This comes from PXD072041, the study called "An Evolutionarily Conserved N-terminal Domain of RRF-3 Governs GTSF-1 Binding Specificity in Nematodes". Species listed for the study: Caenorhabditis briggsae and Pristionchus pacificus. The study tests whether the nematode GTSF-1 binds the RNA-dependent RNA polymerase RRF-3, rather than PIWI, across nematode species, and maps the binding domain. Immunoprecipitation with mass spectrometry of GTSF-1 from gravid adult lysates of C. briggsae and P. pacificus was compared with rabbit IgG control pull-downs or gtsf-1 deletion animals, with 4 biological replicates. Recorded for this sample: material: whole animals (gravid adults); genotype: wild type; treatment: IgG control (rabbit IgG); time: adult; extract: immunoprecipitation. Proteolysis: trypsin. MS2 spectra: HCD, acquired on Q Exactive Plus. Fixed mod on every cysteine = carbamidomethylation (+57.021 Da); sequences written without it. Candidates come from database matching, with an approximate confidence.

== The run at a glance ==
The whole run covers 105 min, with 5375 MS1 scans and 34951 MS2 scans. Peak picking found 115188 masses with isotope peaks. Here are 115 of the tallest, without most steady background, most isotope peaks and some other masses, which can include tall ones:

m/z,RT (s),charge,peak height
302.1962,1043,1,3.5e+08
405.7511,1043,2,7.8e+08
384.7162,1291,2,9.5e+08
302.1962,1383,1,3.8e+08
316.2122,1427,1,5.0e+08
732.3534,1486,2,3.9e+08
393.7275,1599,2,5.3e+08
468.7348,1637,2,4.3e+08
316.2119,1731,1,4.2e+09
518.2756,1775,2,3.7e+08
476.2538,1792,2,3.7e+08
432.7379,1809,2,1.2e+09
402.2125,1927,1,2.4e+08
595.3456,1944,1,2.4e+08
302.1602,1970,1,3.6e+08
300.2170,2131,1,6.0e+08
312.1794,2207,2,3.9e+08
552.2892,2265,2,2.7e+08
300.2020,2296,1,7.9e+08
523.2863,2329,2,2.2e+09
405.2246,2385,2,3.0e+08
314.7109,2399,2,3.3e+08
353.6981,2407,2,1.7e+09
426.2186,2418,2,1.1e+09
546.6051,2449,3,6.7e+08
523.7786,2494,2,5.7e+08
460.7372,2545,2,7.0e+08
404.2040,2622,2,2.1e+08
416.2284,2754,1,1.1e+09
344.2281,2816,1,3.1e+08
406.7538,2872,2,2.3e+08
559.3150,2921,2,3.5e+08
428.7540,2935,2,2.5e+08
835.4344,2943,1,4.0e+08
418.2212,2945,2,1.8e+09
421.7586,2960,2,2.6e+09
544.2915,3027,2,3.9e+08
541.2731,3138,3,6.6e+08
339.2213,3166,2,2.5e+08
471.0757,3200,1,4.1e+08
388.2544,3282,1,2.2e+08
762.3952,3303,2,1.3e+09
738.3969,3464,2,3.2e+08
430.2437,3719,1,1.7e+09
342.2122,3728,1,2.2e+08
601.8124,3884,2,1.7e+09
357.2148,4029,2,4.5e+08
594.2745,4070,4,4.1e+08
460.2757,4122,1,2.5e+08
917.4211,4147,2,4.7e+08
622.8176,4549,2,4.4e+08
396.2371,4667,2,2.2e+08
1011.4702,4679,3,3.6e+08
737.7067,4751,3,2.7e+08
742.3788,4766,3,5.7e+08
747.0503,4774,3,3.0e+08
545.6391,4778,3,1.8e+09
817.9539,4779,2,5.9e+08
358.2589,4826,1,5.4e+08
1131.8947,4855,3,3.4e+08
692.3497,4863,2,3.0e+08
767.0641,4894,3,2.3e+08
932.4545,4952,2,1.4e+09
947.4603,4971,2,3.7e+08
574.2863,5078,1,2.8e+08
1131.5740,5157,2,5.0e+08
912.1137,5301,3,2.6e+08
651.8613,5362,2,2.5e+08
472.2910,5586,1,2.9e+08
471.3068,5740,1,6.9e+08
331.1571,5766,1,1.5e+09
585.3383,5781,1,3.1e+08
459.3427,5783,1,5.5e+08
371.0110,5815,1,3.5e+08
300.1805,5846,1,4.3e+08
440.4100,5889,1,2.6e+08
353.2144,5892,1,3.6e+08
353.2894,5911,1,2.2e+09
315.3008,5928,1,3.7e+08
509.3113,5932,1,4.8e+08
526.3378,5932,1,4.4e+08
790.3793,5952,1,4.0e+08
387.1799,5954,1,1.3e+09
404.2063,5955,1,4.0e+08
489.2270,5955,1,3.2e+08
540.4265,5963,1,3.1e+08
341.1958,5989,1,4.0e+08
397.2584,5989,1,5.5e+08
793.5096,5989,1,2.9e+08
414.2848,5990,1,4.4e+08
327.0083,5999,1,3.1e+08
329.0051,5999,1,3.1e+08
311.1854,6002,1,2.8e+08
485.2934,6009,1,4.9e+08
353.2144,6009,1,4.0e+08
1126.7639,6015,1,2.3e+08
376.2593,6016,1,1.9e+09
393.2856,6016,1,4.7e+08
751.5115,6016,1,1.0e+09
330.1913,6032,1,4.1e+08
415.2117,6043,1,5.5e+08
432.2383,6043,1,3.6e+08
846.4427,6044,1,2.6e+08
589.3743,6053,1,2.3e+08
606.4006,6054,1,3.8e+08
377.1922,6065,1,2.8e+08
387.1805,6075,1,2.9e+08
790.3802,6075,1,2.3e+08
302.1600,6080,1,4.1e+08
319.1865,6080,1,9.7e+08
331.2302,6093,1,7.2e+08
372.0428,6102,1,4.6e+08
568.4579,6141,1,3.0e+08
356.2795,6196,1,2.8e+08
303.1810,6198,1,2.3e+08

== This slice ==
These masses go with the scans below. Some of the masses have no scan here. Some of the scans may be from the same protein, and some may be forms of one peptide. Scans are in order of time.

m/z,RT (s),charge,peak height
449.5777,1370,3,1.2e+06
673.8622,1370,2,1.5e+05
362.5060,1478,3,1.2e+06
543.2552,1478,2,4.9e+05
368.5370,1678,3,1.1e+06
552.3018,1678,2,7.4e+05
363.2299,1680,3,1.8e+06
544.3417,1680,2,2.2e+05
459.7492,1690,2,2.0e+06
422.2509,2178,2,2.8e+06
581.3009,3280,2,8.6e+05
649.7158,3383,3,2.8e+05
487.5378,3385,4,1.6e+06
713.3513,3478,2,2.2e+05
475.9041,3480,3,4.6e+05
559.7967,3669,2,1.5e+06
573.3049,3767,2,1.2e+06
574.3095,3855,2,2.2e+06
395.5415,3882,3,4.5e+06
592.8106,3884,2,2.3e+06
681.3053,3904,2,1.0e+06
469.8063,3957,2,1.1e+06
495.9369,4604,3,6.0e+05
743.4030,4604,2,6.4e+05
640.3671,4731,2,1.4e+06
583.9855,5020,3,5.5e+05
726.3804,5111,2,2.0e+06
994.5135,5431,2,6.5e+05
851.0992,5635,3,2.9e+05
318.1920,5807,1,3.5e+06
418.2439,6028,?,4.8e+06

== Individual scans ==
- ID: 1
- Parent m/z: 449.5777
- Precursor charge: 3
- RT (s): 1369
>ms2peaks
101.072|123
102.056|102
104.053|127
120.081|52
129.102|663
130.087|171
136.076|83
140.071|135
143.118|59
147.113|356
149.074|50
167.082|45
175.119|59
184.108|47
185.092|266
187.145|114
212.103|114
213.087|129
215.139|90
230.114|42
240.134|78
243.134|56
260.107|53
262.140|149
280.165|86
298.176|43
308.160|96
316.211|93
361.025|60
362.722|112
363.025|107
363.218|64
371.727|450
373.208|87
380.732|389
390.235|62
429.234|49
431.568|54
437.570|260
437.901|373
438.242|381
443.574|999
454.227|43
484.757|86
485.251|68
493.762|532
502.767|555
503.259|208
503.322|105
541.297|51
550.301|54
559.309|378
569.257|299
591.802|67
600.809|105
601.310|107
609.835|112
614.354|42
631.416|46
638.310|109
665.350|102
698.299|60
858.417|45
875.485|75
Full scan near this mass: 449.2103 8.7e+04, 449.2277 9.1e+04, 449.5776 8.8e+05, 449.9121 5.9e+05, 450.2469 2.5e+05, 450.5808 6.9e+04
Explained peaks: 147.11 y1 | 262.14 y2 | 390.24 y3 | 503.32 y4 | 631.42 y5 | 316.21 y5++ | 380.73 y6++ | 875.49 y7 | 438.24 y7++ | 502.77 y8++ | 559.31 y9++ | 609.84 y10++ | 230.11 b2 | 600.81 b10++ | 129.10 y1-H2O | 130.09 y1-NH3 | 373.21 y3-NH3 | 371.73 y6-H2O++ | 493.76 y8-H2O++ | 550.30 y9-H2O++ | 212.10 b2-H2O | 213.09 b2-NH3 | 454.23 b4-H2O | 569.26 b5-H2O | 698.30 b6-H2O | 591.80 b10-H2O++ | 101.07 a1 | 443.57 p-H2O+++ | 187.15 internal TI-CO | 215.14 internal TI | 243.13 internal IE | 102.06 imm(E) | 601.31 b10++ M+1
Candidate: QTIEDEKLKDK, probability 0.99

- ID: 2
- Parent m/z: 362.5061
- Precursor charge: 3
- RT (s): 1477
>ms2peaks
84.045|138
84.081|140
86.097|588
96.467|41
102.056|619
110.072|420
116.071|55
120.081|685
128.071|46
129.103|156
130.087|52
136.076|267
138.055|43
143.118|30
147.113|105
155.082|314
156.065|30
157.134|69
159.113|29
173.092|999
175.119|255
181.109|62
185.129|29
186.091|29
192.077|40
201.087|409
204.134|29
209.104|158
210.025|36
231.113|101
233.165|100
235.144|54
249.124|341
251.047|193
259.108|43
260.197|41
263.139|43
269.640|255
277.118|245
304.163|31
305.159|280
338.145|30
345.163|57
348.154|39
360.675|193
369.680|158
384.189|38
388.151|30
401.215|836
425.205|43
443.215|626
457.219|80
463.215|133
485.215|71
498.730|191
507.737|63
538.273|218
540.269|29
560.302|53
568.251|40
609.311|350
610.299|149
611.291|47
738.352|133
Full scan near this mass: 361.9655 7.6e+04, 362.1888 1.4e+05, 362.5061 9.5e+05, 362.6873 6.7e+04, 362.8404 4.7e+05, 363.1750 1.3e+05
Explained peaks: 175.12 y1 | 304.16 y2 | 401.22 y3 | 538.27 y4 | 269.64 y4++ | 609.31 y5 | 305.16 y5++ | 738.35 y6 | 369.68 y6++ | 443.22 y7++ | 507.74 y8++ | 201.09 b2 | 348.15 b3 | 384.19 y3-NH3 | 360.68 y6-H2O++ | 498.73 y8-H2O++ | 173.09 a2 | 181.11 internal AH-CO | 209.10 internal AH | 249.12 internal EF-CO | 259.11 internal EF-H2O | 277.12 internal EF | 338.15 internal EAH | 485.22 internal FEAH | 84.05 imm(E-H2O) | 102.06 imm(E) | 110.07 imm(H) | 120.08 imm(F)
Candidate: AEFEAHPER, probability 0.99

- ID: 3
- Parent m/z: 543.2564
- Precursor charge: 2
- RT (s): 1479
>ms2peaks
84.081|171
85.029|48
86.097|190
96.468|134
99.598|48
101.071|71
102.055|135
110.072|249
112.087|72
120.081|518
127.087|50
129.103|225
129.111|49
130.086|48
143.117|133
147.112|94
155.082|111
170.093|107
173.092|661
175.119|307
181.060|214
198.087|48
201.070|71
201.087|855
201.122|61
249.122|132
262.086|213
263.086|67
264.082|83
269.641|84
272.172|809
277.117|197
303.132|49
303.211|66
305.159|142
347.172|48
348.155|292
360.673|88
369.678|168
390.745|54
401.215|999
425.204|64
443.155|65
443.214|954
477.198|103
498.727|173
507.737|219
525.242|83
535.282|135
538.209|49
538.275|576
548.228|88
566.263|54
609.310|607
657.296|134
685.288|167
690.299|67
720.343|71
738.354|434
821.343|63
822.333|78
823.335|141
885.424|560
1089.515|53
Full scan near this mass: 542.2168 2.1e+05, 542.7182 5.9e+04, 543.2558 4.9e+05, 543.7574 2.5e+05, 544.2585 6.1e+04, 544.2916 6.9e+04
The same neutral mass as scan 2, in a different charge state and at about the same time. Recurring here: that scan's y4, y4++, y5, y5++, y6, y6++, y7++ and y8++.
Explained peaks: 175.12 y1 | 401.22 y3 | 538.28 y4 | 269.64 y4++ | 609.31 y5 | 305.16 y5++ | 738.35 y6 | 369.68 y6++ | 885.42 y7 | 443.21 y7++ | 507.74 y8++ | 201.09 b2 | 348.16 b3 | 477.20 b4 | 685.29 b6 | 720.34 y6-H2O | 360.67 y6-H2O++ | 498.73 y8-H2O++ | 173.09 a2 | 657.30 a6 | 249.12 internal EF-CO | 277.12 internal EF | 102.06 imm(E) | 110.07 imm(H) | 112.09 imm(R-NH3) | 120.08 imm(F)
Candidate: AEFEAHPER, probability 0.99

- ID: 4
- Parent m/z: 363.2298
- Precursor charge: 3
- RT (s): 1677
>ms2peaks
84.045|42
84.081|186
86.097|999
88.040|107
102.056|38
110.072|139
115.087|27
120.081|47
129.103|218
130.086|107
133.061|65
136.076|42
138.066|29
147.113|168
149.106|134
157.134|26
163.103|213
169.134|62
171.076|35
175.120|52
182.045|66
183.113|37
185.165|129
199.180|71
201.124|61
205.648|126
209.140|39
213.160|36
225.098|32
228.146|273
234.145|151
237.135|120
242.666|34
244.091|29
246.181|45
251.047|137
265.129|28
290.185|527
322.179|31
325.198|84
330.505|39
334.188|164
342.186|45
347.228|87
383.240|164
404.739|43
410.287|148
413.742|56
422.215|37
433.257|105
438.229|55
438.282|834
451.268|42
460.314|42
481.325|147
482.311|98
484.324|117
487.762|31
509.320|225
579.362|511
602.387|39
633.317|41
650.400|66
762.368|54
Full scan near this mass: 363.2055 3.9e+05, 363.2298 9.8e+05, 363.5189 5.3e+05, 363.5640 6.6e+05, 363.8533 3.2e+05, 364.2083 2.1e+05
Explained peaks: 147.11 y1 | 246.18 y2 | 383.24 y3 | 482.31 y4 | 579.36 y5 | 290.19 y5++ | 650.40 y6 | 228.15 b2 | 325.20 b3 | 163.10 b3++ | 438.28 b4 | 509.32 b5 | 129.10 y1-H2O | 130.09 y1-NH3 | 410.29 a4 | 481.33 a5 | 209.14 internal VH-CO | 237.14 internal VH | 334.19 internal PVH | 433.26 internal PVHV | 84.08 imm(K-NH3) | 86.10 imm(L/I) | 110.07 imm(H)
Candidate: RAPLAPVHVK, probability 0.99

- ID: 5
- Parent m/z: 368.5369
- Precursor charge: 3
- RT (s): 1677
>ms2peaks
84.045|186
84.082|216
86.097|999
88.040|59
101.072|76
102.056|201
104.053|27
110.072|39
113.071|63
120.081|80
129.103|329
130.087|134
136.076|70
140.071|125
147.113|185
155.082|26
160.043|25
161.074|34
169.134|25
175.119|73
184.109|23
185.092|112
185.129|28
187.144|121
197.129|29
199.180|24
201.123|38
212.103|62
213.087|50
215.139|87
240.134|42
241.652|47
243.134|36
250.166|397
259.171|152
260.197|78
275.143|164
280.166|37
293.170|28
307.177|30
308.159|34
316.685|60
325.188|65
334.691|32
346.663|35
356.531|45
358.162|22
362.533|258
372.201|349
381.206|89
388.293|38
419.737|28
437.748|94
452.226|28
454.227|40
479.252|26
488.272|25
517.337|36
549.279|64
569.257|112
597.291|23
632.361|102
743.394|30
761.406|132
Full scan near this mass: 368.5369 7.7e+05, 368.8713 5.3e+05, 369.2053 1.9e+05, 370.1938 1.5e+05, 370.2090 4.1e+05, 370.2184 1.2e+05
Against scan 1, the neutral mass is about 243.12 Da lighter. The peaks in common include scan 1's y1. Shifted by that mass, divided by the ion's charge: scan 1's b10++ to 479.25 (b8++ here), y4 to 260.20 (y2 here), y5 to 388.29 (y3 here), y6++ to 259.17 (y4++ here), y7 to 632.36 (y5 here).
Explained peaks: 147.11 y1 | 260.20 y2 | 388.29 y3 | 517.34 y4 | 259.17 y4++ | 632.36 y5 | 316.69 y5++ | 761.41 y6 | 381.21 y6++ | 437.75 y7++ | 488.27 y8++ | 479.25 b8++ | 129.10 y1-H2O | 130.09 y1-NH3 | 250.17 y4-H2O++ | 743.39 y6-H2O | 372.20 y6-H2O++ | 212.10 b2-H2O | 213.09 b2-NH3 | 325.19 b3-H2O | 454.23 b4-H2O | 569.26 b5-H2O | 101.07 a1 | 362.53 p-H2O+++ | 187.14 internal TI-CO | 197.13 internal TI-H2O | 215.14 internal TI | 243.13 internal IE | 358.16 internal IED | 84.05 imm(E-H2O) | 84.08 imm(K-NH3) | 86.10 imm(L/I) | 88.04 imm(D) | 102.06 imm(E)
Candidate: QTIEDEKLK, probability 0.99

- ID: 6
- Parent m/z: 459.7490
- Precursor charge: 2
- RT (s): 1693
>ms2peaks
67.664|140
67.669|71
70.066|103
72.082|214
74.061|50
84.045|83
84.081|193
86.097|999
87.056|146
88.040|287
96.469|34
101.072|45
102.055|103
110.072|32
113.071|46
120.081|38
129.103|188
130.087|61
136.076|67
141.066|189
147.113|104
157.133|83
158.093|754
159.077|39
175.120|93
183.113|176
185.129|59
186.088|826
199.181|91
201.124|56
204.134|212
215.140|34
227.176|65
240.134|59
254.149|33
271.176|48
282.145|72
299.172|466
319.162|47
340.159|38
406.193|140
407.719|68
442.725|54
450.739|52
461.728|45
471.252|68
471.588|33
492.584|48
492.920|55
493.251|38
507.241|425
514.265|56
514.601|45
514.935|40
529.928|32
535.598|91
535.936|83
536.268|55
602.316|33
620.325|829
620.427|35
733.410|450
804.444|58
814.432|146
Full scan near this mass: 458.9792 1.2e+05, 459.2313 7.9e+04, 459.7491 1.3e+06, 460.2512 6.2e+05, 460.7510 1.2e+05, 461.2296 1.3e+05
Explained peaks: 147.11 y1 | 204.13 y2 | 319.16 y3 | 406.19 y4 | 507.24 y5 | 620.33 y6 | 733.41 y7 | 804.44 y8 | 186.09 b2 | 299.17 b3 | 129.10 y1-H2O | 130.09 y1-NH3 | 602.32 y6-H2O | 282.15 b3-NH3 | 87.06 a1 | 158.09 a2 | 271.18 a3 | 450.74 p-H2O++ | 157.13 internal AI-CO | 185.13 internal AI | 199.18 internal II-CO | 215.14 internal IT | 227.18 internal II | 74.06 imm(T) | 84.08 imm(K-NH3) | 86.10 imm(L/I) | 88.04 imm(D)
Candidate: NAIITSDGK, probability 0.99

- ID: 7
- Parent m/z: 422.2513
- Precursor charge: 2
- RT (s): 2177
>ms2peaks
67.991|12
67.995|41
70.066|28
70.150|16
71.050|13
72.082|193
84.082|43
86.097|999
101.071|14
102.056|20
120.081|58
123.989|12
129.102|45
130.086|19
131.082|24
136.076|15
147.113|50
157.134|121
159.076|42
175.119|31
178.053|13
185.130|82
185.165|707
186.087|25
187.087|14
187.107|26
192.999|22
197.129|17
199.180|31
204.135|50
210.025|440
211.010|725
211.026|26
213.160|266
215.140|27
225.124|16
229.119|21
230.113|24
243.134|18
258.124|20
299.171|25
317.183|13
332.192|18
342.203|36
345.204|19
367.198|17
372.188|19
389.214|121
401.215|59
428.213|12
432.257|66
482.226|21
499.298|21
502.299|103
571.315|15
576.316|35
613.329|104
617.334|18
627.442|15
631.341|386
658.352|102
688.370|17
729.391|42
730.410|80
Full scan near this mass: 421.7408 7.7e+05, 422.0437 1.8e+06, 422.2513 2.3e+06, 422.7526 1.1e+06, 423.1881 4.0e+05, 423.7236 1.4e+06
Explained peaks: 147.11 y1 | 204.14 y2 | 332.19 y3 | 389.21 y4 | 502.30 y5 | 631.34 y6 | 730.41 y7 | 213.16 b2 | 342.20 b3 | 129.10 y1-H2O | 130.09 y1-NH3 | 187.11 y2-NH3 | 372.19 y4-NH3 | 613.33 y6-H2O | 185.17 a2 | 186.09 internal GQ | 215.14 internal EI-CO | 225.12 internal EI-H2O | 229.12 internal VE | 243.13 internal EI | 299.17 internal IGQ | 428.21 internal EIGQ | 72.08 imm(V) | 84.08 imm(K-NH3) | 86.10 imm(L/I) | 101.07 imm(Q) | 102.06 imm(E)
Candidate: LVEIGQGK, probability 0.99

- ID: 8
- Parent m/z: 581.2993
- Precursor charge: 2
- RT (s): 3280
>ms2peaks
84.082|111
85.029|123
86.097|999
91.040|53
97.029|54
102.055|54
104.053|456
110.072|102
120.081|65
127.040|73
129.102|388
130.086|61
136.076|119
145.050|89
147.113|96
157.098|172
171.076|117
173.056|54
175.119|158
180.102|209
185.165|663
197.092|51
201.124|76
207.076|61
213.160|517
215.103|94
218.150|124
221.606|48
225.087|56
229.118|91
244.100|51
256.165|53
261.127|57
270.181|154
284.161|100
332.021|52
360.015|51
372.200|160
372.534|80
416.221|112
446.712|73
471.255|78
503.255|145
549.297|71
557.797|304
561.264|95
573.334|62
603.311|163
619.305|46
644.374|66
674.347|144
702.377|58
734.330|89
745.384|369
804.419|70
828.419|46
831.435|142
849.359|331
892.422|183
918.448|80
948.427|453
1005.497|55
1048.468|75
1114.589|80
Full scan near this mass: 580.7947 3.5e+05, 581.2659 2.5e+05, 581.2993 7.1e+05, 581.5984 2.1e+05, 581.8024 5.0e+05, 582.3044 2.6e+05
Explained peaks: 147.11 y1 | 218.15 y2 | 561.26 y5 | 674.35 y6 | 745.38 y7 | 892.42 y8 | 446.71 y8++ | 1005.50 y9 | 503.26 y9++ | 157.10 b2 | 270.18 b3 | 130.09 y1-NH3 | 201.12 y2-NH3 | 828.42 y8-CH4SO | 471.26 y9-CH4SO++ | 129.10 a2 | 549.30 p-CH4SO++ | 84.08 imm(K-NH3) | 86.10 imm(L/I) | 104.05 imm(M)
Candidate: GVLM[Oxidation]ALNNDAK, probability 0.99

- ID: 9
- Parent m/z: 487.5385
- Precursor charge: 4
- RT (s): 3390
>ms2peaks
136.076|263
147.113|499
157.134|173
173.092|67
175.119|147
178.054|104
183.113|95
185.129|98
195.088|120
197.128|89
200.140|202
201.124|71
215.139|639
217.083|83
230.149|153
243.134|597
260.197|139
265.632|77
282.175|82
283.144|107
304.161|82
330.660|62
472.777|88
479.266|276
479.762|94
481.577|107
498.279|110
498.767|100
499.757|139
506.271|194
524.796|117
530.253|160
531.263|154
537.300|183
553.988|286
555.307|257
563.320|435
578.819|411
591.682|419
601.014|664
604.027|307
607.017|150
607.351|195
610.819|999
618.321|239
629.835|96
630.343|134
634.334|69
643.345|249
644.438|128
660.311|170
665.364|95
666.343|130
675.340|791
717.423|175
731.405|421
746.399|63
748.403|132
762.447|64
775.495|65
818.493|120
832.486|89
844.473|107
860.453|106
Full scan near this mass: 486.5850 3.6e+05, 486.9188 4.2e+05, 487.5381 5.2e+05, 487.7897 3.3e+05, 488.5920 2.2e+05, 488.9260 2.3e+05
Explained peaks: 147.11 y1 | 260.20 y2 | 775.50 y6 | 604.03 y16+++ | 195.09 b2 | 282.18 b5++ | 472.78 b9++ | 537.30 b10++ | 844.47 b15++ | 563.32 b15+++ | 601.01 b16+++ | 762.45 y13-NH3++ | 818.49 y14-H2O++ | 136.08 imm(Y)
Candidate: HGVLRPVNAEVYRPVLK, probability 0.99

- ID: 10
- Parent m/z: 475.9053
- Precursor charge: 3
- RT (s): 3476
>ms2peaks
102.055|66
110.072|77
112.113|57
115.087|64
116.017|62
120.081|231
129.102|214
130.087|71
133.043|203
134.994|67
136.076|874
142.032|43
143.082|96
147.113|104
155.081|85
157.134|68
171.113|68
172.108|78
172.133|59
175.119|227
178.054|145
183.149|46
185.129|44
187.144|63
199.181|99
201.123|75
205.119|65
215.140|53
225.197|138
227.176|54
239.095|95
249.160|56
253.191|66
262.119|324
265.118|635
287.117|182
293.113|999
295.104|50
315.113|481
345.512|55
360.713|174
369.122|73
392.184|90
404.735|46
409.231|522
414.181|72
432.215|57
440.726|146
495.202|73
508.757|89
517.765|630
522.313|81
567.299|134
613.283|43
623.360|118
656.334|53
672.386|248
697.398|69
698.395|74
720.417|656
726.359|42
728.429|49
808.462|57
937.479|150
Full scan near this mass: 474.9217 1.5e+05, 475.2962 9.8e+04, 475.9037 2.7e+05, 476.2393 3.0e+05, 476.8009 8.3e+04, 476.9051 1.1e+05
Explained peaks: 175.12 y1 | 409.23 y3 | 205.12 y3++ | 522.31 y4 | 623.36 y5 | 720.42 y6 | 360.71 y6++ | 440.73 y7++ | 517.77 y9++ | 345.51 y9+++ | 567.30 y10++ | 293.11 b2 | 392.18 b3 | 432.22 y7-NH3++ | 508.76 y9-H2O++ | 265.12 a2 | 155.08 internal PG | 187.14 internal TL-CO | 215.14 internal TL | 315.11 internal PGC | 414.18 internal VPGC | 102.06 imm(E) | 110.07 imm(H) | 133.04 imm(C(cam)) | 136.08 imm(Y)
Candidate: YEVPGCPTLPHR, probability 0.99

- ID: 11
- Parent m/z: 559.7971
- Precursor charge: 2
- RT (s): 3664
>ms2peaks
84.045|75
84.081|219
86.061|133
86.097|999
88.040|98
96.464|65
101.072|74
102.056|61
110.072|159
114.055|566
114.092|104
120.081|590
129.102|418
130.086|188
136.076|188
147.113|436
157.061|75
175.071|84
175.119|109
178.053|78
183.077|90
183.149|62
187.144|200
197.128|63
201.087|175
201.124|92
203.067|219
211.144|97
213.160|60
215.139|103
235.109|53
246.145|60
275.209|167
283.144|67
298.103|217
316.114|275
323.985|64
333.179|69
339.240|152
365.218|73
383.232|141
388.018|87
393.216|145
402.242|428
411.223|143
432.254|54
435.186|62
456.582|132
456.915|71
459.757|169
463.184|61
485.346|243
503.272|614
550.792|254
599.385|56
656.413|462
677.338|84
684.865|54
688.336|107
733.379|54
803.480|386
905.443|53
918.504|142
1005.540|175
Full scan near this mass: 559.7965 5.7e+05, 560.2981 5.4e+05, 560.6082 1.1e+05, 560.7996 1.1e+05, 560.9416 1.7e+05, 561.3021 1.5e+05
Explained peaks: 147.11 y1 | 275.21 y2 | 485.35 y4 | 599.39 y5 | 656.41 y6 | 803.48 y7 | 402.24 y7++ | 918.50 y8 | 459.76 y8++ | 1005.54 y9 | 503.27 y9++ | 114.06 b1 | 201.09 b2 | 316.11 b3 | 463.18 b4 | 129.10 y1-H2O | 130.09 y1-NH3 | 183.08 b2-H2O | 298.10 b3-H2O | 86.06 a1 | 435.19 a4 | 550.79 p-H2O++ | 175.07 internal SD-CO | 183.15 internal PL-CO | 203.07 internal SD | 211.14 internal PL | 339.24 internal PLK | 84.08 imm(K-NH3) | 86.10 imm(L/I) | 88.04 imm(D) | 120.08 imm(F)
Candidate: [Acetyl]-ASDFGNPLKK, probability 0.99

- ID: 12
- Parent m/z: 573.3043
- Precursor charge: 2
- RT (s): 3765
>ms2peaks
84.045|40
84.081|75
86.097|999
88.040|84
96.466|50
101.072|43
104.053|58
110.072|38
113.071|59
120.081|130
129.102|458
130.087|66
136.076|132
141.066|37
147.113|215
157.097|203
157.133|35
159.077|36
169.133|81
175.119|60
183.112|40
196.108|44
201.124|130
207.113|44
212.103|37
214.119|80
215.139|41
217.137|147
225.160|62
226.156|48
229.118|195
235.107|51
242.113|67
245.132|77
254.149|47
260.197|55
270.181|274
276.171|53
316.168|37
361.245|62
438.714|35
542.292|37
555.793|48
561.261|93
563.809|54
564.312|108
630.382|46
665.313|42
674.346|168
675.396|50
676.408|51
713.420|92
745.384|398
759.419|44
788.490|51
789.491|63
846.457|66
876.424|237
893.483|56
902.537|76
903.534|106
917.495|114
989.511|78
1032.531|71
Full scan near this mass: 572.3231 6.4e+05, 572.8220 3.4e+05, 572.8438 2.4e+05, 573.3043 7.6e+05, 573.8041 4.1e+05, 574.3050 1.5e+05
Relative to scan 8, the neutral mass is about 15.99 Da lighter. Recurring here: that scan's b2, b3, y1, y5, y6 and y7. Shifted by that mass, divided by the ion's charge: that scan's y8 to 876.42, y8++ to 438.71, y9 to 989.51.
Explained peaks: 147.11 y1 | 561.26 y5 | 674.35 y6 | 745.38 y7 | 876.42 y8 | 438.71 y8++ | 989.51 y9 | 157.10 b2 | 270.18 b3 | 130.09 y1-NH3 | 201.12 y2-NH3 | 129.10 a2 | 217.14 internal LM-CO | 245.13 internal LM | 316.17 internal LMA | 84.08 imm(K-NH3) | 86.10 imm(L/I) | 88.04 imm(D) | 104.05 imm(M)
Candidate: GVLMALNNDAK, probability 0.99

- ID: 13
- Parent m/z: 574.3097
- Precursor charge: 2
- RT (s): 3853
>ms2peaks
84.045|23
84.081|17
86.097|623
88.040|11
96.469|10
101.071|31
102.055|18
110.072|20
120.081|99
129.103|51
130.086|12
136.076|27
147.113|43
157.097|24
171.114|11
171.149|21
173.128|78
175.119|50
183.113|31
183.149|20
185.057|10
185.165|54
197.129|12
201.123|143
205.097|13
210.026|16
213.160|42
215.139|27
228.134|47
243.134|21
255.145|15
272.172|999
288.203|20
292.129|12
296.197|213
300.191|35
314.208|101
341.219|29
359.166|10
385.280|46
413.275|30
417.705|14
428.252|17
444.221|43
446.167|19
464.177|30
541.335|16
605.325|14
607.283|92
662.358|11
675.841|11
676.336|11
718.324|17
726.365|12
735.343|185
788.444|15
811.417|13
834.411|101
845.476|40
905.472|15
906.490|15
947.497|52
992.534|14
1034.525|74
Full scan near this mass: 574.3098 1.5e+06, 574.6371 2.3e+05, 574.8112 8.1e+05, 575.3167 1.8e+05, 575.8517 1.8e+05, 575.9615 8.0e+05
Explained peaks: 175.12 y1 | 272.17 y2 | 444.22 y4 | 607.28 y5 | 735.34 y6 | 834.41 y7 | 417.71 y7++ | 947.50 y8 | 1034.53 y9 | 201.12 b2 | 314.21 b3 | 413.28 b4 | 541.34 b5 | 255.15 y2-NH3 | 359.17 y6-H2O++ | 183.11 b2-H2O | 296.20 b3-H2O | 173.13 a2 | 385.28 a4 | 185.17 internal LV-CO | 213.16 internal LV | 228.13 internal VQ | 292.13 internal QY | 300.19 internal SLV | 341.22 internal LVQ | 428.25 internal SLVQ | 464.18 internal QYGD | 84.05 imm(Q-NH3) | 86.10 imm(L/I) | 88.04 imm(D) | 101.07 imm(Q) | 136.08 imm(Y)
Candidate: ISLVQYGDPR, probability 0.99

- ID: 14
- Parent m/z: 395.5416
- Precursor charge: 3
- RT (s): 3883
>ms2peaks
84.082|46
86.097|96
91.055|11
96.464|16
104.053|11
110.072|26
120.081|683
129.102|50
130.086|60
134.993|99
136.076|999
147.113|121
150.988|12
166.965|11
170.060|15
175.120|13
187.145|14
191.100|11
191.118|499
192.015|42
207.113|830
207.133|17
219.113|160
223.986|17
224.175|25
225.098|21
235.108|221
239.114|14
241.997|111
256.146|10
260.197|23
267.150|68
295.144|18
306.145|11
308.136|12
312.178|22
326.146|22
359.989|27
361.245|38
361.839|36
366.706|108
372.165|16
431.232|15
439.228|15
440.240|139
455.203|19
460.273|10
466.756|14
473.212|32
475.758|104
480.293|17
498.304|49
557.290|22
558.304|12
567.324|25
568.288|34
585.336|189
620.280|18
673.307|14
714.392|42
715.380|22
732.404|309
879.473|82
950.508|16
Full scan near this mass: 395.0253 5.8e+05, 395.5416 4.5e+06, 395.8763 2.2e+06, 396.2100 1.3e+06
Explained peaks: 147.11 y1 | 260.20 y2 | 361.25 y3 | 498.30 y4 | 585.34 y5 | 732.40 y6 | 366.71 y6++ | 879.47 y7 | 440.24 y7++ | 950.51 y8 | 475.76 y8++ | 557.29 y9++ | 235.11 b2 | 306.15 b3 | 129.10 y1-H2O | 130.09 y1-NH3 | 480.29 y4-H2O | 567.32 y5-H2O | 714.39 y6-H2O | 715.38 y6-NH3 | 431.23 y7-H2O++ | 466.76 y8-H2O++ | 207.11 a2 | 191.12 internal AF-CO | 219.11 internal AF | 225.10 internal SH | 239.11 internal HT | 267.15 internal FF-CO | 295.14 internal FF | 308.14 internal SHT-H2O | 326.15 internal SHT | 372.17 internal FSH | 439.23 internal SHTI | 473.21 internal FSHT | 84.08 imm(K-NH3) | 86.10 imm(L/I) | 110.07 imm(H) | 120.08 imm(F) | 136.08 imm(Y)
Candidate: AYAFFSHTIK, probability 0.99

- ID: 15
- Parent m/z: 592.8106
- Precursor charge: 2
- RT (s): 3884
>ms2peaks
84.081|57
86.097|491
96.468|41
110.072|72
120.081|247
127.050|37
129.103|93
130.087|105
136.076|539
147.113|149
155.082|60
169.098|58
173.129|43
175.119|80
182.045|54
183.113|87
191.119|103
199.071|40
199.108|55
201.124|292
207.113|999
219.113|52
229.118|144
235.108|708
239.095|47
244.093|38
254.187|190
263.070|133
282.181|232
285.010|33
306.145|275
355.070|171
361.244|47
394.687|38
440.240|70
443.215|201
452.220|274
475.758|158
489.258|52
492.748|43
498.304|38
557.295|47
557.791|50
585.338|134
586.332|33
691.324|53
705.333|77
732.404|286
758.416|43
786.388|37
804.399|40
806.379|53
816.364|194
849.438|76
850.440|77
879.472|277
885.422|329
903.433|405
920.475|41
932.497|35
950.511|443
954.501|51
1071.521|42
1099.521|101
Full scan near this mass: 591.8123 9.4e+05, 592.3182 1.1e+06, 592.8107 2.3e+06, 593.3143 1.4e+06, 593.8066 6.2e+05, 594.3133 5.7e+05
Same neutral mass as scan 14, at another charge and at about the same time. Shared peaks include scan 14's y4, y5, y6, y7, y7++, y8, y8++ and y9++.
Explained peaks: 147.11 y1 | 361.24 y3 | 498.30 y4 | 585.34 y5 | 732.40 y6 | 879.47 y7 | 440.24 y7++ | 950.51 y8 | 475.76 y8++ | 557.30 y9++ | 235.11 b2 | 306.15 b3 | 129.10 y1-H2O | 130.09 y1-NH3 | 932.50 y8-H2O | 207.11 a2 | 191.12 internal AF-CO | 219.11 internal AF | 84.08 imm(K-NH3) | 86.10 imm(L/I) | 110.07 imm(H) | 120.08 imm(F) | 136.08 imm(Y) | 557.79 y9++ M+1
Candidate: AYAFFSHTIK, probability 0.99

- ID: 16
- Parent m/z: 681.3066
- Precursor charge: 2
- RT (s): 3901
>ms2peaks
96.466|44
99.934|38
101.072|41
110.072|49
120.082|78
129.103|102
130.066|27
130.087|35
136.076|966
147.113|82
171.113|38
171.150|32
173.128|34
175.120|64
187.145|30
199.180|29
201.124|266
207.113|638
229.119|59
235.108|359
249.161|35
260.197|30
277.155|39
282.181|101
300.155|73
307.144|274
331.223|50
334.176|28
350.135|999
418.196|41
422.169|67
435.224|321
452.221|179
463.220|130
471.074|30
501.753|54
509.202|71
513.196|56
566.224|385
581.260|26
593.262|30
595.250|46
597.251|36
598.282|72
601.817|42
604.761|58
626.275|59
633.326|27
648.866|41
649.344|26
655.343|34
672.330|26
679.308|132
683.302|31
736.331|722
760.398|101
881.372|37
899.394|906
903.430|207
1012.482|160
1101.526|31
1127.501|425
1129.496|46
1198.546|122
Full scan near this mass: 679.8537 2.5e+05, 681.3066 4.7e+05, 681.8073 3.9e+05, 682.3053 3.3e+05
Explained peaks: 147.11 y1 | 307.14 y2 | 422.17 y3 | 509.20 y4 | 566.22 y5 | 679.31 y6 | 736.33 y7 | 899.39 y8 | 1012.48 y9 | 1127.50 y10 | 1198.55 y11 | 235.11 b2 | 350.14 b3 | 463.22 b4 | 626.28 b5 | 683.30 b6 | 129.10 y1-H2O | 130.09 y1-NH3 | 881.37 y8-H2O | 207.11 a2 | 435.22 a4 | 171.11 internal GL | 201.12 internal DI-CO | 229.12 internal DI | 249.16 internal IY-CO | 277.16 internal IY | 300.16 internal ADI | 334.18 internal IYG | 136.08 imm(Y)
Candidate: YADIYGLGSDCK, probability 0.99

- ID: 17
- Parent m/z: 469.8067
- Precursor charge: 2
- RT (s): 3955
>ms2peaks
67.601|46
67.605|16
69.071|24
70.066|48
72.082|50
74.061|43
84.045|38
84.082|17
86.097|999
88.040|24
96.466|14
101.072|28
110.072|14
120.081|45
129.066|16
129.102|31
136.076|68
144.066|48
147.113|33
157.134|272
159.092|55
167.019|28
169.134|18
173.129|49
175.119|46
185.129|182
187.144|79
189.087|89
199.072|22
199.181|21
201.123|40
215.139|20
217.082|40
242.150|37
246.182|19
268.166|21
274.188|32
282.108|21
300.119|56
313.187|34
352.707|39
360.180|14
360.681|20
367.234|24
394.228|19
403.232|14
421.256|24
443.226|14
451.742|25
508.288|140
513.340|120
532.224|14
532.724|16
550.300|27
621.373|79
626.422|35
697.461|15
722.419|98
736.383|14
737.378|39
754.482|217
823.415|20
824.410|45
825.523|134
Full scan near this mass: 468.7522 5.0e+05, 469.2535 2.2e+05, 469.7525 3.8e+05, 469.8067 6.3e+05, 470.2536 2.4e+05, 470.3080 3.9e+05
Explained peaks: 147.11 y1 | 246.18 y2 | 513.34 y5 | 626.42 y6 | 697.46 y7 | 754.48 y8 | 825.52 y9 | 185.13 b2 | 242.15 b3 | 313.19 b4 | 129.10 y1-H2O | 157.13 a2 | 101.07 internal AG-CO | 129.07 internal AG | 268.17 internal LPG | 367.23 internal PGIV | 70.07 imm(P) | 72.08 imm(V) | 84.08 imm(K-NH3) | 86.10 imm(L/I)
Candidate: IAGALPGIVK, probability 0.99

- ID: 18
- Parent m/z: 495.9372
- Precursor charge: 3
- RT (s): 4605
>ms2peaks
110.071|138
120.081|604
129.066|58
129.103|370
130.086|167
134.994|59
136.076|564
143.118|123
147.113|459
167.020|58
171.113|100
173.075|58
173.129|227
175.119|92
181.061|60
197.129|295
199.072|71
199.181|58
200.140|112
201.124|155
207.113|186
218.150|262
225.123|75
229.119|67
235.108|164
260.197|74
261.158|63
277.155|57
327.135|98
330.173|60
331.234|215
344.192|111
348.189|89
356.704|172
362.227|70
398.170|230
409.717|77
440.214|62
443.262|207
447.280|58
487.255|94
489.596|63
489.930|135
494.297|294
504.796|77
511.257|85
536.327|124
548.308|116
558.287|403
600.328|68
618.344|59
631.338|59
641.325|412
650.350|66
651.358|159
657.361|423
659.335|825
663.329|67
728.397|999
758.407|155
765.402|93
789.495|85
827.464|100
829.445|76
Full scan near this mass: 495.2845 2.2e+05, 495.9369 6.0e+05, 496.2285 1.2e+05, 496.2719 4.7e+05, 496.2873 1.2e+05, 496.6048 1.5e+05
Explained peaks: 147.11 y1 | 218.15 y2 | 331.23 y3 | 494.30 y4 | 657.36 y5 | 728.40 y6 | 827.46 y7 | 344.19 b4 | 443.26 b5 | 558.29 b6 | 659.34 b7 | 330.17 b7++ | 758.41 b8 | 829.45 b9 | 129.10 y1-H2O | 130.09 y1-NH3 | 200.14 y2-H2O | 201.12 y2-NH3 | 641.33 b7-H2O | 631.34 a7 | 489.93 p-H2O+++ | 143.12 internal AV-CO | 171.11 internal AV | 207.11 internal AY-CO | 235.11 internal AY | 277.16 internal YL | 327.14 internal YY | 398.17 internal AYY | 511.26 internal AYYL | 136.08 imm(Y)
Candidate: KGSAVDTVAYYLAK, probability 0.99

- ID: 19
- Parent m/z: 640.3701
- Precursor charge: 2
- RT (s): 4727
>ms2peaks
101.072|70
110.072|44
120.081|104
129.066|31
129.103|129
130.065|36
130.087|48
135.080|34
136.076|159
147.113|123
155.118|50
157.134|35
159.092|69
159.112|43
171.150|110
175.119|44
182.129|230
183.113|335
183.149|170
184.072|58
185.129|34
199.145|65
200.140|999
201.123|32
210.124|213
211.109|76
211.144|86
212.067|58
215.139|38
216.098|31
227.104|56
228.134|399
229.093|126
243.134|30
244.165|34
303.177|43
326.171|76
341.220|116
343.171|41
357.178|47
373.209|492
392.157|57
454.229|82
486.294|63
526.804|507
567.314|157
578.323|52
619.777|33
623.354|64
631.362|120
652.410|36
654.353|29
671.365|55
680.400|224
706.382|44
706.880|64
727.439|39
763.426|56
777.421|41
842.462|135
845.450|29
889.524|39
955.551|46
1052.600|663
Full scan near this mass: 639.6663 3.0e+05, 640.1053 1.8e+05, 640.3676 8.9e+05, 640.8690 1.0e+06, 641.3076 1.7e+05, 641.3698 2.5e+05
Explained peaks: 147.11 y1 | 373.21 y3 | 486.29 y4 | 727.44 y6 | 842.46 y7 | 955.55 y8 | 1052.60 y9 | 526.80 y9++ | 228.13 b2 | 129.10 y1-H2O | 130.09 y1-NH3 | 210.12 b2-H2O | 211.11 b2-NH3 | 777.42 b7-NH3 | 889.52 b8-H2O | 101.07 a1 | 200.14 a2 | 631.36 p-H2O++ | 183.15 internal PI-CO | 211.14 internal PI | 227.10 internal PE | 326.17 internal PID | 357.18 internal IDQ | 454.23 internal PIDQ | 567.31 internal PIDQL | 680.40 internal PIDQLI
Candidate: QVPIDQLIPEK, probability 0.95

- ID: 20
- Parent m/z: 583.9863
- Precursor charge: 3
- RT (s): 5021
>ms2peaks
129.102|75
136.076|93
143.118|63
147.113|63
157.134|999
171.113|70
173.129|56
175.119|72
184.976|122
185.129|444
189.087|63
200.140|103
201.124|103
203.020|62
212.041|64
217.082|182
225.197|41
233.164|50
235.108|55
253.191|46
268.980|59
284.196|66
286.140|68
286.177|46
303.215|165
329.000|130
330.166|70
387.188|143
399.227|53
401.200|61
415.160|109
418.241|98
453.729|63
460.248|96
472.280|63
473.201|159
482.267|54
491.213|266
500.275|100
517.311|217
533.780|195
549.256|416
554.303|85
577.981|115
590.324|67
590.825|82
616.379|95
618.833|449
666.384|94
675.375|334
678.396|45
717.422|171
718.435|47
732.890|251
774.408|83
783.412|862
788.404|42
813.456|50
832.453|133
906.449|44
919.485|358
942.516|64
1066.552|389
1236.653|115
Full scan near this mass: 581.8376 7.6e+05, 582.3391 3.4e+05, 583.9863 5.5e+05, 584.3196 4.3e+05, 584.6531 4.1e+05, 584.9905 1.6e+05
Explained peaks: 147.11 y1 | 303.22 y2 | 418.24 y3 | 517.31 y4 | 616.38 y5 | 717.42 y6 | 832.45 y7 | 919.49 y8 | 460.25 y8++ | 1066.55 y9 | 533.78 y9++ | 590.32 y10++ | 1236.65 y11 | 618.83 y11++ | 675.38 y12++ | 732.89 y13++ | 783.41 y14++ | 185.13 b2 | 286.18 b3 | 401.20 b4 | 129.10 y1-H2O | 774.41 y14-H2O++ | 666.38 b7-H2O | 813.46 b8-H2O | 157.13 a2 | 577.98 p-H2O+++ | 143.12 internal LG-CO | 171.11 internal LG | 173.13 internal TV-CO | 189.09 internal TD-CO | 201.12 internal TV | 217.08 internal TD | 235.11 internal FS | 284.20 internal LGL | 286.14 internal DLG | 330.17 internal LTD | 387.19 internal TDLG | 399.23 internal DLGL | 590.83 y10++ M+1
Candidate: ALTDLGLFSDTVVDRK, probability 0.99

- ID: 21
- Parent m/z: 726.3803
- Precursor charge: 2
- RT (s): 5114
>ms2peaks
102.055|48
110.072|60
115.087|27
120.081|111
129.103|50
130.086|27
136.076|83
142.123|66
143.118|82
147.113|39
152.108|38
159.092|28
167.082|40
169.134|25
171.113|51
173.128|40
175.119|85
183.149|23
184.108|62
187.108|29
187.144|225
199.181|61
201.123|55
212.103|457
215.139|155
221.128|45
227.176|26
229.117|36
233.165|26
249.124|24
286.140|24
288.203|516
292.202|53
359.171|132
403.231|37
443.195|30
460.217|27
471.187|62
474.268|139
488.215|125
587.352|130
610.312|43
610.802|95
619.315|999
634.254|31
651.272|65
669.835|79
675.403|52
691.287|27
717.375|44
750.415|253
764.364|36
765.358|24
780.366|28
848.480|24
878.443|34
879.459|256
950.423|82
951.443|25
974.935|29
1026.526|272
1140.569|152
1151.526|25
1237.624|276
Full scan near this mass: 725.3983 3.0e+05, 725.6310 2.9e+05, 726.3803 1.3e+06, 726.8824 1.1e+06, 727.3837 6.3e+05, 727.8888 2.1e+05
Explained peaks: 175.12 y1 | 288.20 y2 | 403.23 y3 | 474.27 y4 | 587.35 y5 | 750.42 y6 | 879.46 y7 | 1026.53 y8 | 1140.57 y9 | 1237.62 y10 | 619.32 y10++ | 669.84 y11++ | 215.14 b2 | 610.31 y10-H2O++ | 610.80 y10-NH3++ | 187.14 a2 | 717.38 p-H2O++ | 184.11 internal PN-CO | 201.12 internal DL-CO | 212.10 internal PN | 229.12 internal DL | 359.17 internal PNF | 460.22 internal TPNF | 488.22 internal PNFE | 764.36 internal PNFEYI | 102.06 imm(E) | 120.08 imm(F) | 136.08 imm(Y)
Candidate: LTPNFEYIADLR, probability 0.99

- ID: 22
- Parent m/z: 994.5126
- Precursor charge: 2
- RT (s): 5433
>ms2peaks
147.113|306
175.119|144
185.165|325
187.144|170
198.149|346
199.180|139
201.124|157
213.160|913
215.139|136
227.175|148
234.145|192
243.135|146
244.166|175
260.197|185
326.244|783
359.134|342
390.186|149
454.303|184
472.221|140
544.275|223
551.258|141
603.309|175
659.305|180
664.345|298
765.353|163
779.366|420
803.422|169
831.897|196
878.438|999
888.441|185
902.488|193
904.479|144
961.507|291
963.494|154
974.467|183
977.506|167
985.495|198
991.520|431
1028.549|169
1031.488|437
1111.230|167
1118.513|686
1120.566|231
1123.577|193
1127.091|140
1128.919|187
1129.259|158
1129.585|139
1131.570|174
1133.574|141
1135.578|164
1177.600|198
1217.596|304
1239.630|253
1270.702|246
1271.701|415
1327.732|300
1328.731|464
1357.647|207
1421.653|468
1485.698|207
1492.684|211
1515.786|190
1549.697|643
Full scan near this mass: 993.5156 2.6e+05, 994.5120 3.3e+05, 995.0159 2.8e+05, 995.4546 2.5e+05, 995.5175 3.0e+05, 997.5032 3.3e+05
Explained peaks: 147.11 y1 | 234.15 y2 | 544.28 y4 | 659.31 y5 | 974.47 y8 | 1031.49 y9 | 1118.51 y10 | 1217.60 y11 | 1421.65 y13 | 1492.68 y14 | 1549.70 y15 | 831.90 y16++ | 888.44 y17++ | 213.16 b2 | 326.24 b3 | 1357.65 y13-CH4SO | 1485.70 y15-CH4SO | 185.17 a2
Candidate: VLLLGAGM[Oxidation]VSGPFADFYSK, probability 0.99

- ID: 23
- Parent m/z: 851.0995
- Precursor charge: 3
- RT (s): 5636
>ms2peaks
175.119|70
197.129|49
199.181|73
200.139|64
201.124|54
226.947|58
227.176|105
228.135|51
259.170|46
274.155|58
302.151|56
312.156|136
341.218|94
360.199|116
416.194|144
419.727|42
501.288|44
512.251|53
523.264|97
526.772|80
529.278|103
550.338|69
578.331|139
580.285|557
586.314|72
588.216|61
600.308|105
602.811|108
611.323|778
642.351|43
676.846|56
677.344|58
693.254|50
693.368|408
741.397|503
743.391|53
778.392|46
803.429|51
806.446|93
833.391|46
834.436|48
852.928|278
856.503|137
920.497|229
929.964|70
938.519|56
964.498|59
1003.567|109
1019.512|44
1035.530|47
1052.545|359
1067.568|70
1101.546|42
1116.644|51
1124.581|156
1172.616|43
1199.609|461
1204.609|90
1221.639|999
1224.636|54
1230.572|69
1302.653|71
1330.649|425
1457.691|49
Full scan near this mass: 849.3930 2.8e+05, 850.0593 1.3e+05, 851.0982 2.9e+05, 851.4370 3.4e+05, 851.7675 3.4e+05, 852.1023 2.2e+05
Explained peaks: 175.12 y1 | 360.20 y3 | 523.26 y4 | 580.29 y5 | 693.37 y6 | 806.45 y7 | 920.50 y8 | 1067.57 y9 | 1124.58 y10 | 1221.64 y11 | 611.32 y11++ | 676.85 y12++ | 578.33 b5 | 741.40 b6 | 419.73 b7++ | 1052.55 b9 | 526.77 b9++ | 1199.61 b10 | 600.31 b10++ | 1330.65 b11 | 929.96 b16++ | 1204.61 y11-NH3 | 602.81 y11-NH3++ | 550.34 a5 | 1302.65 a11 | 197.13 internal PV | 199.18 internal LI-CO | 200.14 internal NL-CO | 227.18 internal LI | 228.14 internal NL | 302.15 internal PGF | 312.16 internal PVD | 341.22 internal NLI | 416.19 internal PGFN | 529.28 internal PGFNL | 677.34 y12++ M+1
Candidate: VLDHLYPVDFMPGFNLIGYANR, probability 0.99

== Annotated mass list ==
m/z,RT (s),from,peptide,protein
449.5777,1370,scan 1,QTIEDEKLKDK,Protein CBR-HSP-1 (A0AAE9D3B6)
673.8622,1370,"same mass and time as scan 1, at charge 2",QTIEDEKLKDK,Protein CBR-HSP-1 (A0AAE9D3B6)
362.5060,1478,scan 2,AEFEAHPER,"Saccharopine dehydrogenase (NAD(+), L-glutamate-forming) (A0A8R1UD23)"
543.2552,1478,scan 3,AEFEAHPER,"Saccharopine dehydrogenase (NAD(+), L-glutamate-forming) (A0A8R1UD23)"
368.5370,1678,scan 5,QTIEDEKLK,Protein CBR-HSP-1 (A0AAE9D3B6)
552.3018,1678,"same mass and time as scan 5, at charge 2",QTIEDEKLK,Protein CBR-HSP-1 (A0AAE9D3B6)
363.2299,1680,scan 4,RAPLAPVHVK,"Saccharopine dehydrogenase (NAD(+), L-glutamate-forming) (A0A8R1UD23)"
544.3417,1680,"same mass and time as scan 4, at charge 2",RAPLAPVHVK,"Saccharopine dehydrogenase (NAD(+), L-glutamate-forming) (A0A8R1UD23)"
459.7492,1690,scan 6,NAIITSDGK,"Saccharopine dehydrogenase (NAD(+), L-glutamate-forming) (A0A8R1UD23)"
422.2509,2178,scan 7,LVEIGQGK,"Saccharopine dehydrogenase (NAD(+), L-glutamate-forming) (A0A8R1UD23)"
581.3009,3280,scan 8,GVLM[Oxidation]ALNNDAK,"Saccharopine dehydrogenase (NAD(+), L-glutamate-forming) (A0A8R1UD23)"
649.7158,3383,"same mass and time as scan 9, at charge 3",HGVLRPVNAEVYRPVLK,"Saccharopine dehydrogenase (NAD(+), L-glutamate-forming) (A0A8R1UD23)"
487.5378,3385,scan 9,HGVLRPVNAEVYRPVLK,"Saccharopine dehydrogenase (NAD(+), L-glutamate-forming) (A0A8R1UD23)"
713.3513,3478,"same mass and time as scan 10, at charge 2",YEVPGCPTLPHR,"Saccharopine dehydrogenase (NAD(+), L-glutamate-forming) (A0A8R1UD23)"
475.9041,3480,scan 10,YEVPGCPTLPHR,"Saccharopine dehydrogenase (NAD(+), L-glutamate-forming) (A0A8R1UD23)"
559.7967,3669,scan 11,[Acetyl]-ASDFGNPLKK,Uncharacterized protein (A0A8R1YAM7)
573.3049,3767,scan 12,GVLMALNNDAK,"Saccharopine dehydrogenase (NAD(+), L-glutamate-forming) (A0A8R1UD23)"
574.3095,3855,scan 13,ISLVQYGDPR,"Saccharopine dehydrogenase (NAD(+), L-glutamate-forming) (A0A8R1UD23)"
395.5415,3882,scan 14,AYAFFSHTIK,"Saccharopine dehydrogenase (NAD(+), L-glutamate-forming) (A0A8R1UD23)"
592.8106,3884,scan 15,AYAFFSHTIK,"Saccharopine dehydrogenase (NAD(+), L-glutamate-forming) (A0A8R1UD23)"
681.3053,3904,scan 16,YADIYGLGSDCK,"Saccharopine dehydrogenase (NAD(+), L-glutamate-forming) (A0A8R1UD23)"
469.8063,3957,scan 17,IAGALPGIVK,Uncharacterized protein (A0A8R1YAM7)
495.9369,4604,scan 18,KGSAVDTVAYYLAK,"Saccharopine dehydrogenase (NAD(+), L-glutamate-forming) (A0A8R1UD23)"
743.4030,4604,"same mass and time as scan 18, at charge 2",KGSAVDTVAYYLAK,"Saccharopine dehydrogenase (NAD(+), L-glutamate-forming) (A0A8R1UD23)"
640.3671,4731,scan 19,QVPIDQLIPEK,"Saccharopine dehydrogenase (NAD(+), L-glutamate-forming) (A0A8R1UD23)"
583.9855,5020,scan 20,ALTDLGLFSDTVVDRK,"Saccharopine dehydrogenase (NAD(+), L-glutamate-forming) (A0A8R1UD23)"
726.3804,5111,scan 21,LTPNFEYIADLR,"Saccharopine dehydrogenase (NAD(+), L-glutamate-forming) (A0A8R1UD23)"
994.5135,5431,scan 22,VLLLGAGM[Oxidation]VSGPFADFYSK,"Saccharopine dehydrogenase (NAD(+), L-glutamate-forming) (A0A8R1UD23)"
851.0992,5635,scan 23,VLDHLYPVDFMPGFNLIGYANR,"Saccharopine dehydrogenase (NAD(+), L-glutamate-forming) (A0A8R1UD23)"
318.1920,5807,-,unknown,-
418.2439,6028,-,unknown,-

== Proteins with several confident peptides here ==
- Scans 1 and 5: 2 peptides of Protein CBR-HSP-1 (L3Y34_002818, A0AAE9D3B6, Caenorhabditis briggsae). These scans cover residues 552-562 of its 639 residues.
- Scans 2, 3, 4, 6, 7, 8, 9, 10, 12, 13, 14, 15, 16, 18, 19, 20, 21, 22 and 23: 16 peptides of Saccharopine dehydrogenase (NAD(+), L-glutamate-forming) (WBGene00106812, A0A8R1UD23, Pristionchus pacificus). These scans cover residues 69-78, 124-144, 312-320, 366-377, 476-496, 517-535, 690-700, 707-736, 741-752, 836-864, 896-905 and 933-949 of its 967 residues.
- Scans 11 and 17: 2 peptides of Uncharacterized protein (WBGene00096479, A0A8R1YAM7, Pristionchus pacificus). These scans cover residues 2-11 and 168-177 of its 207 residues.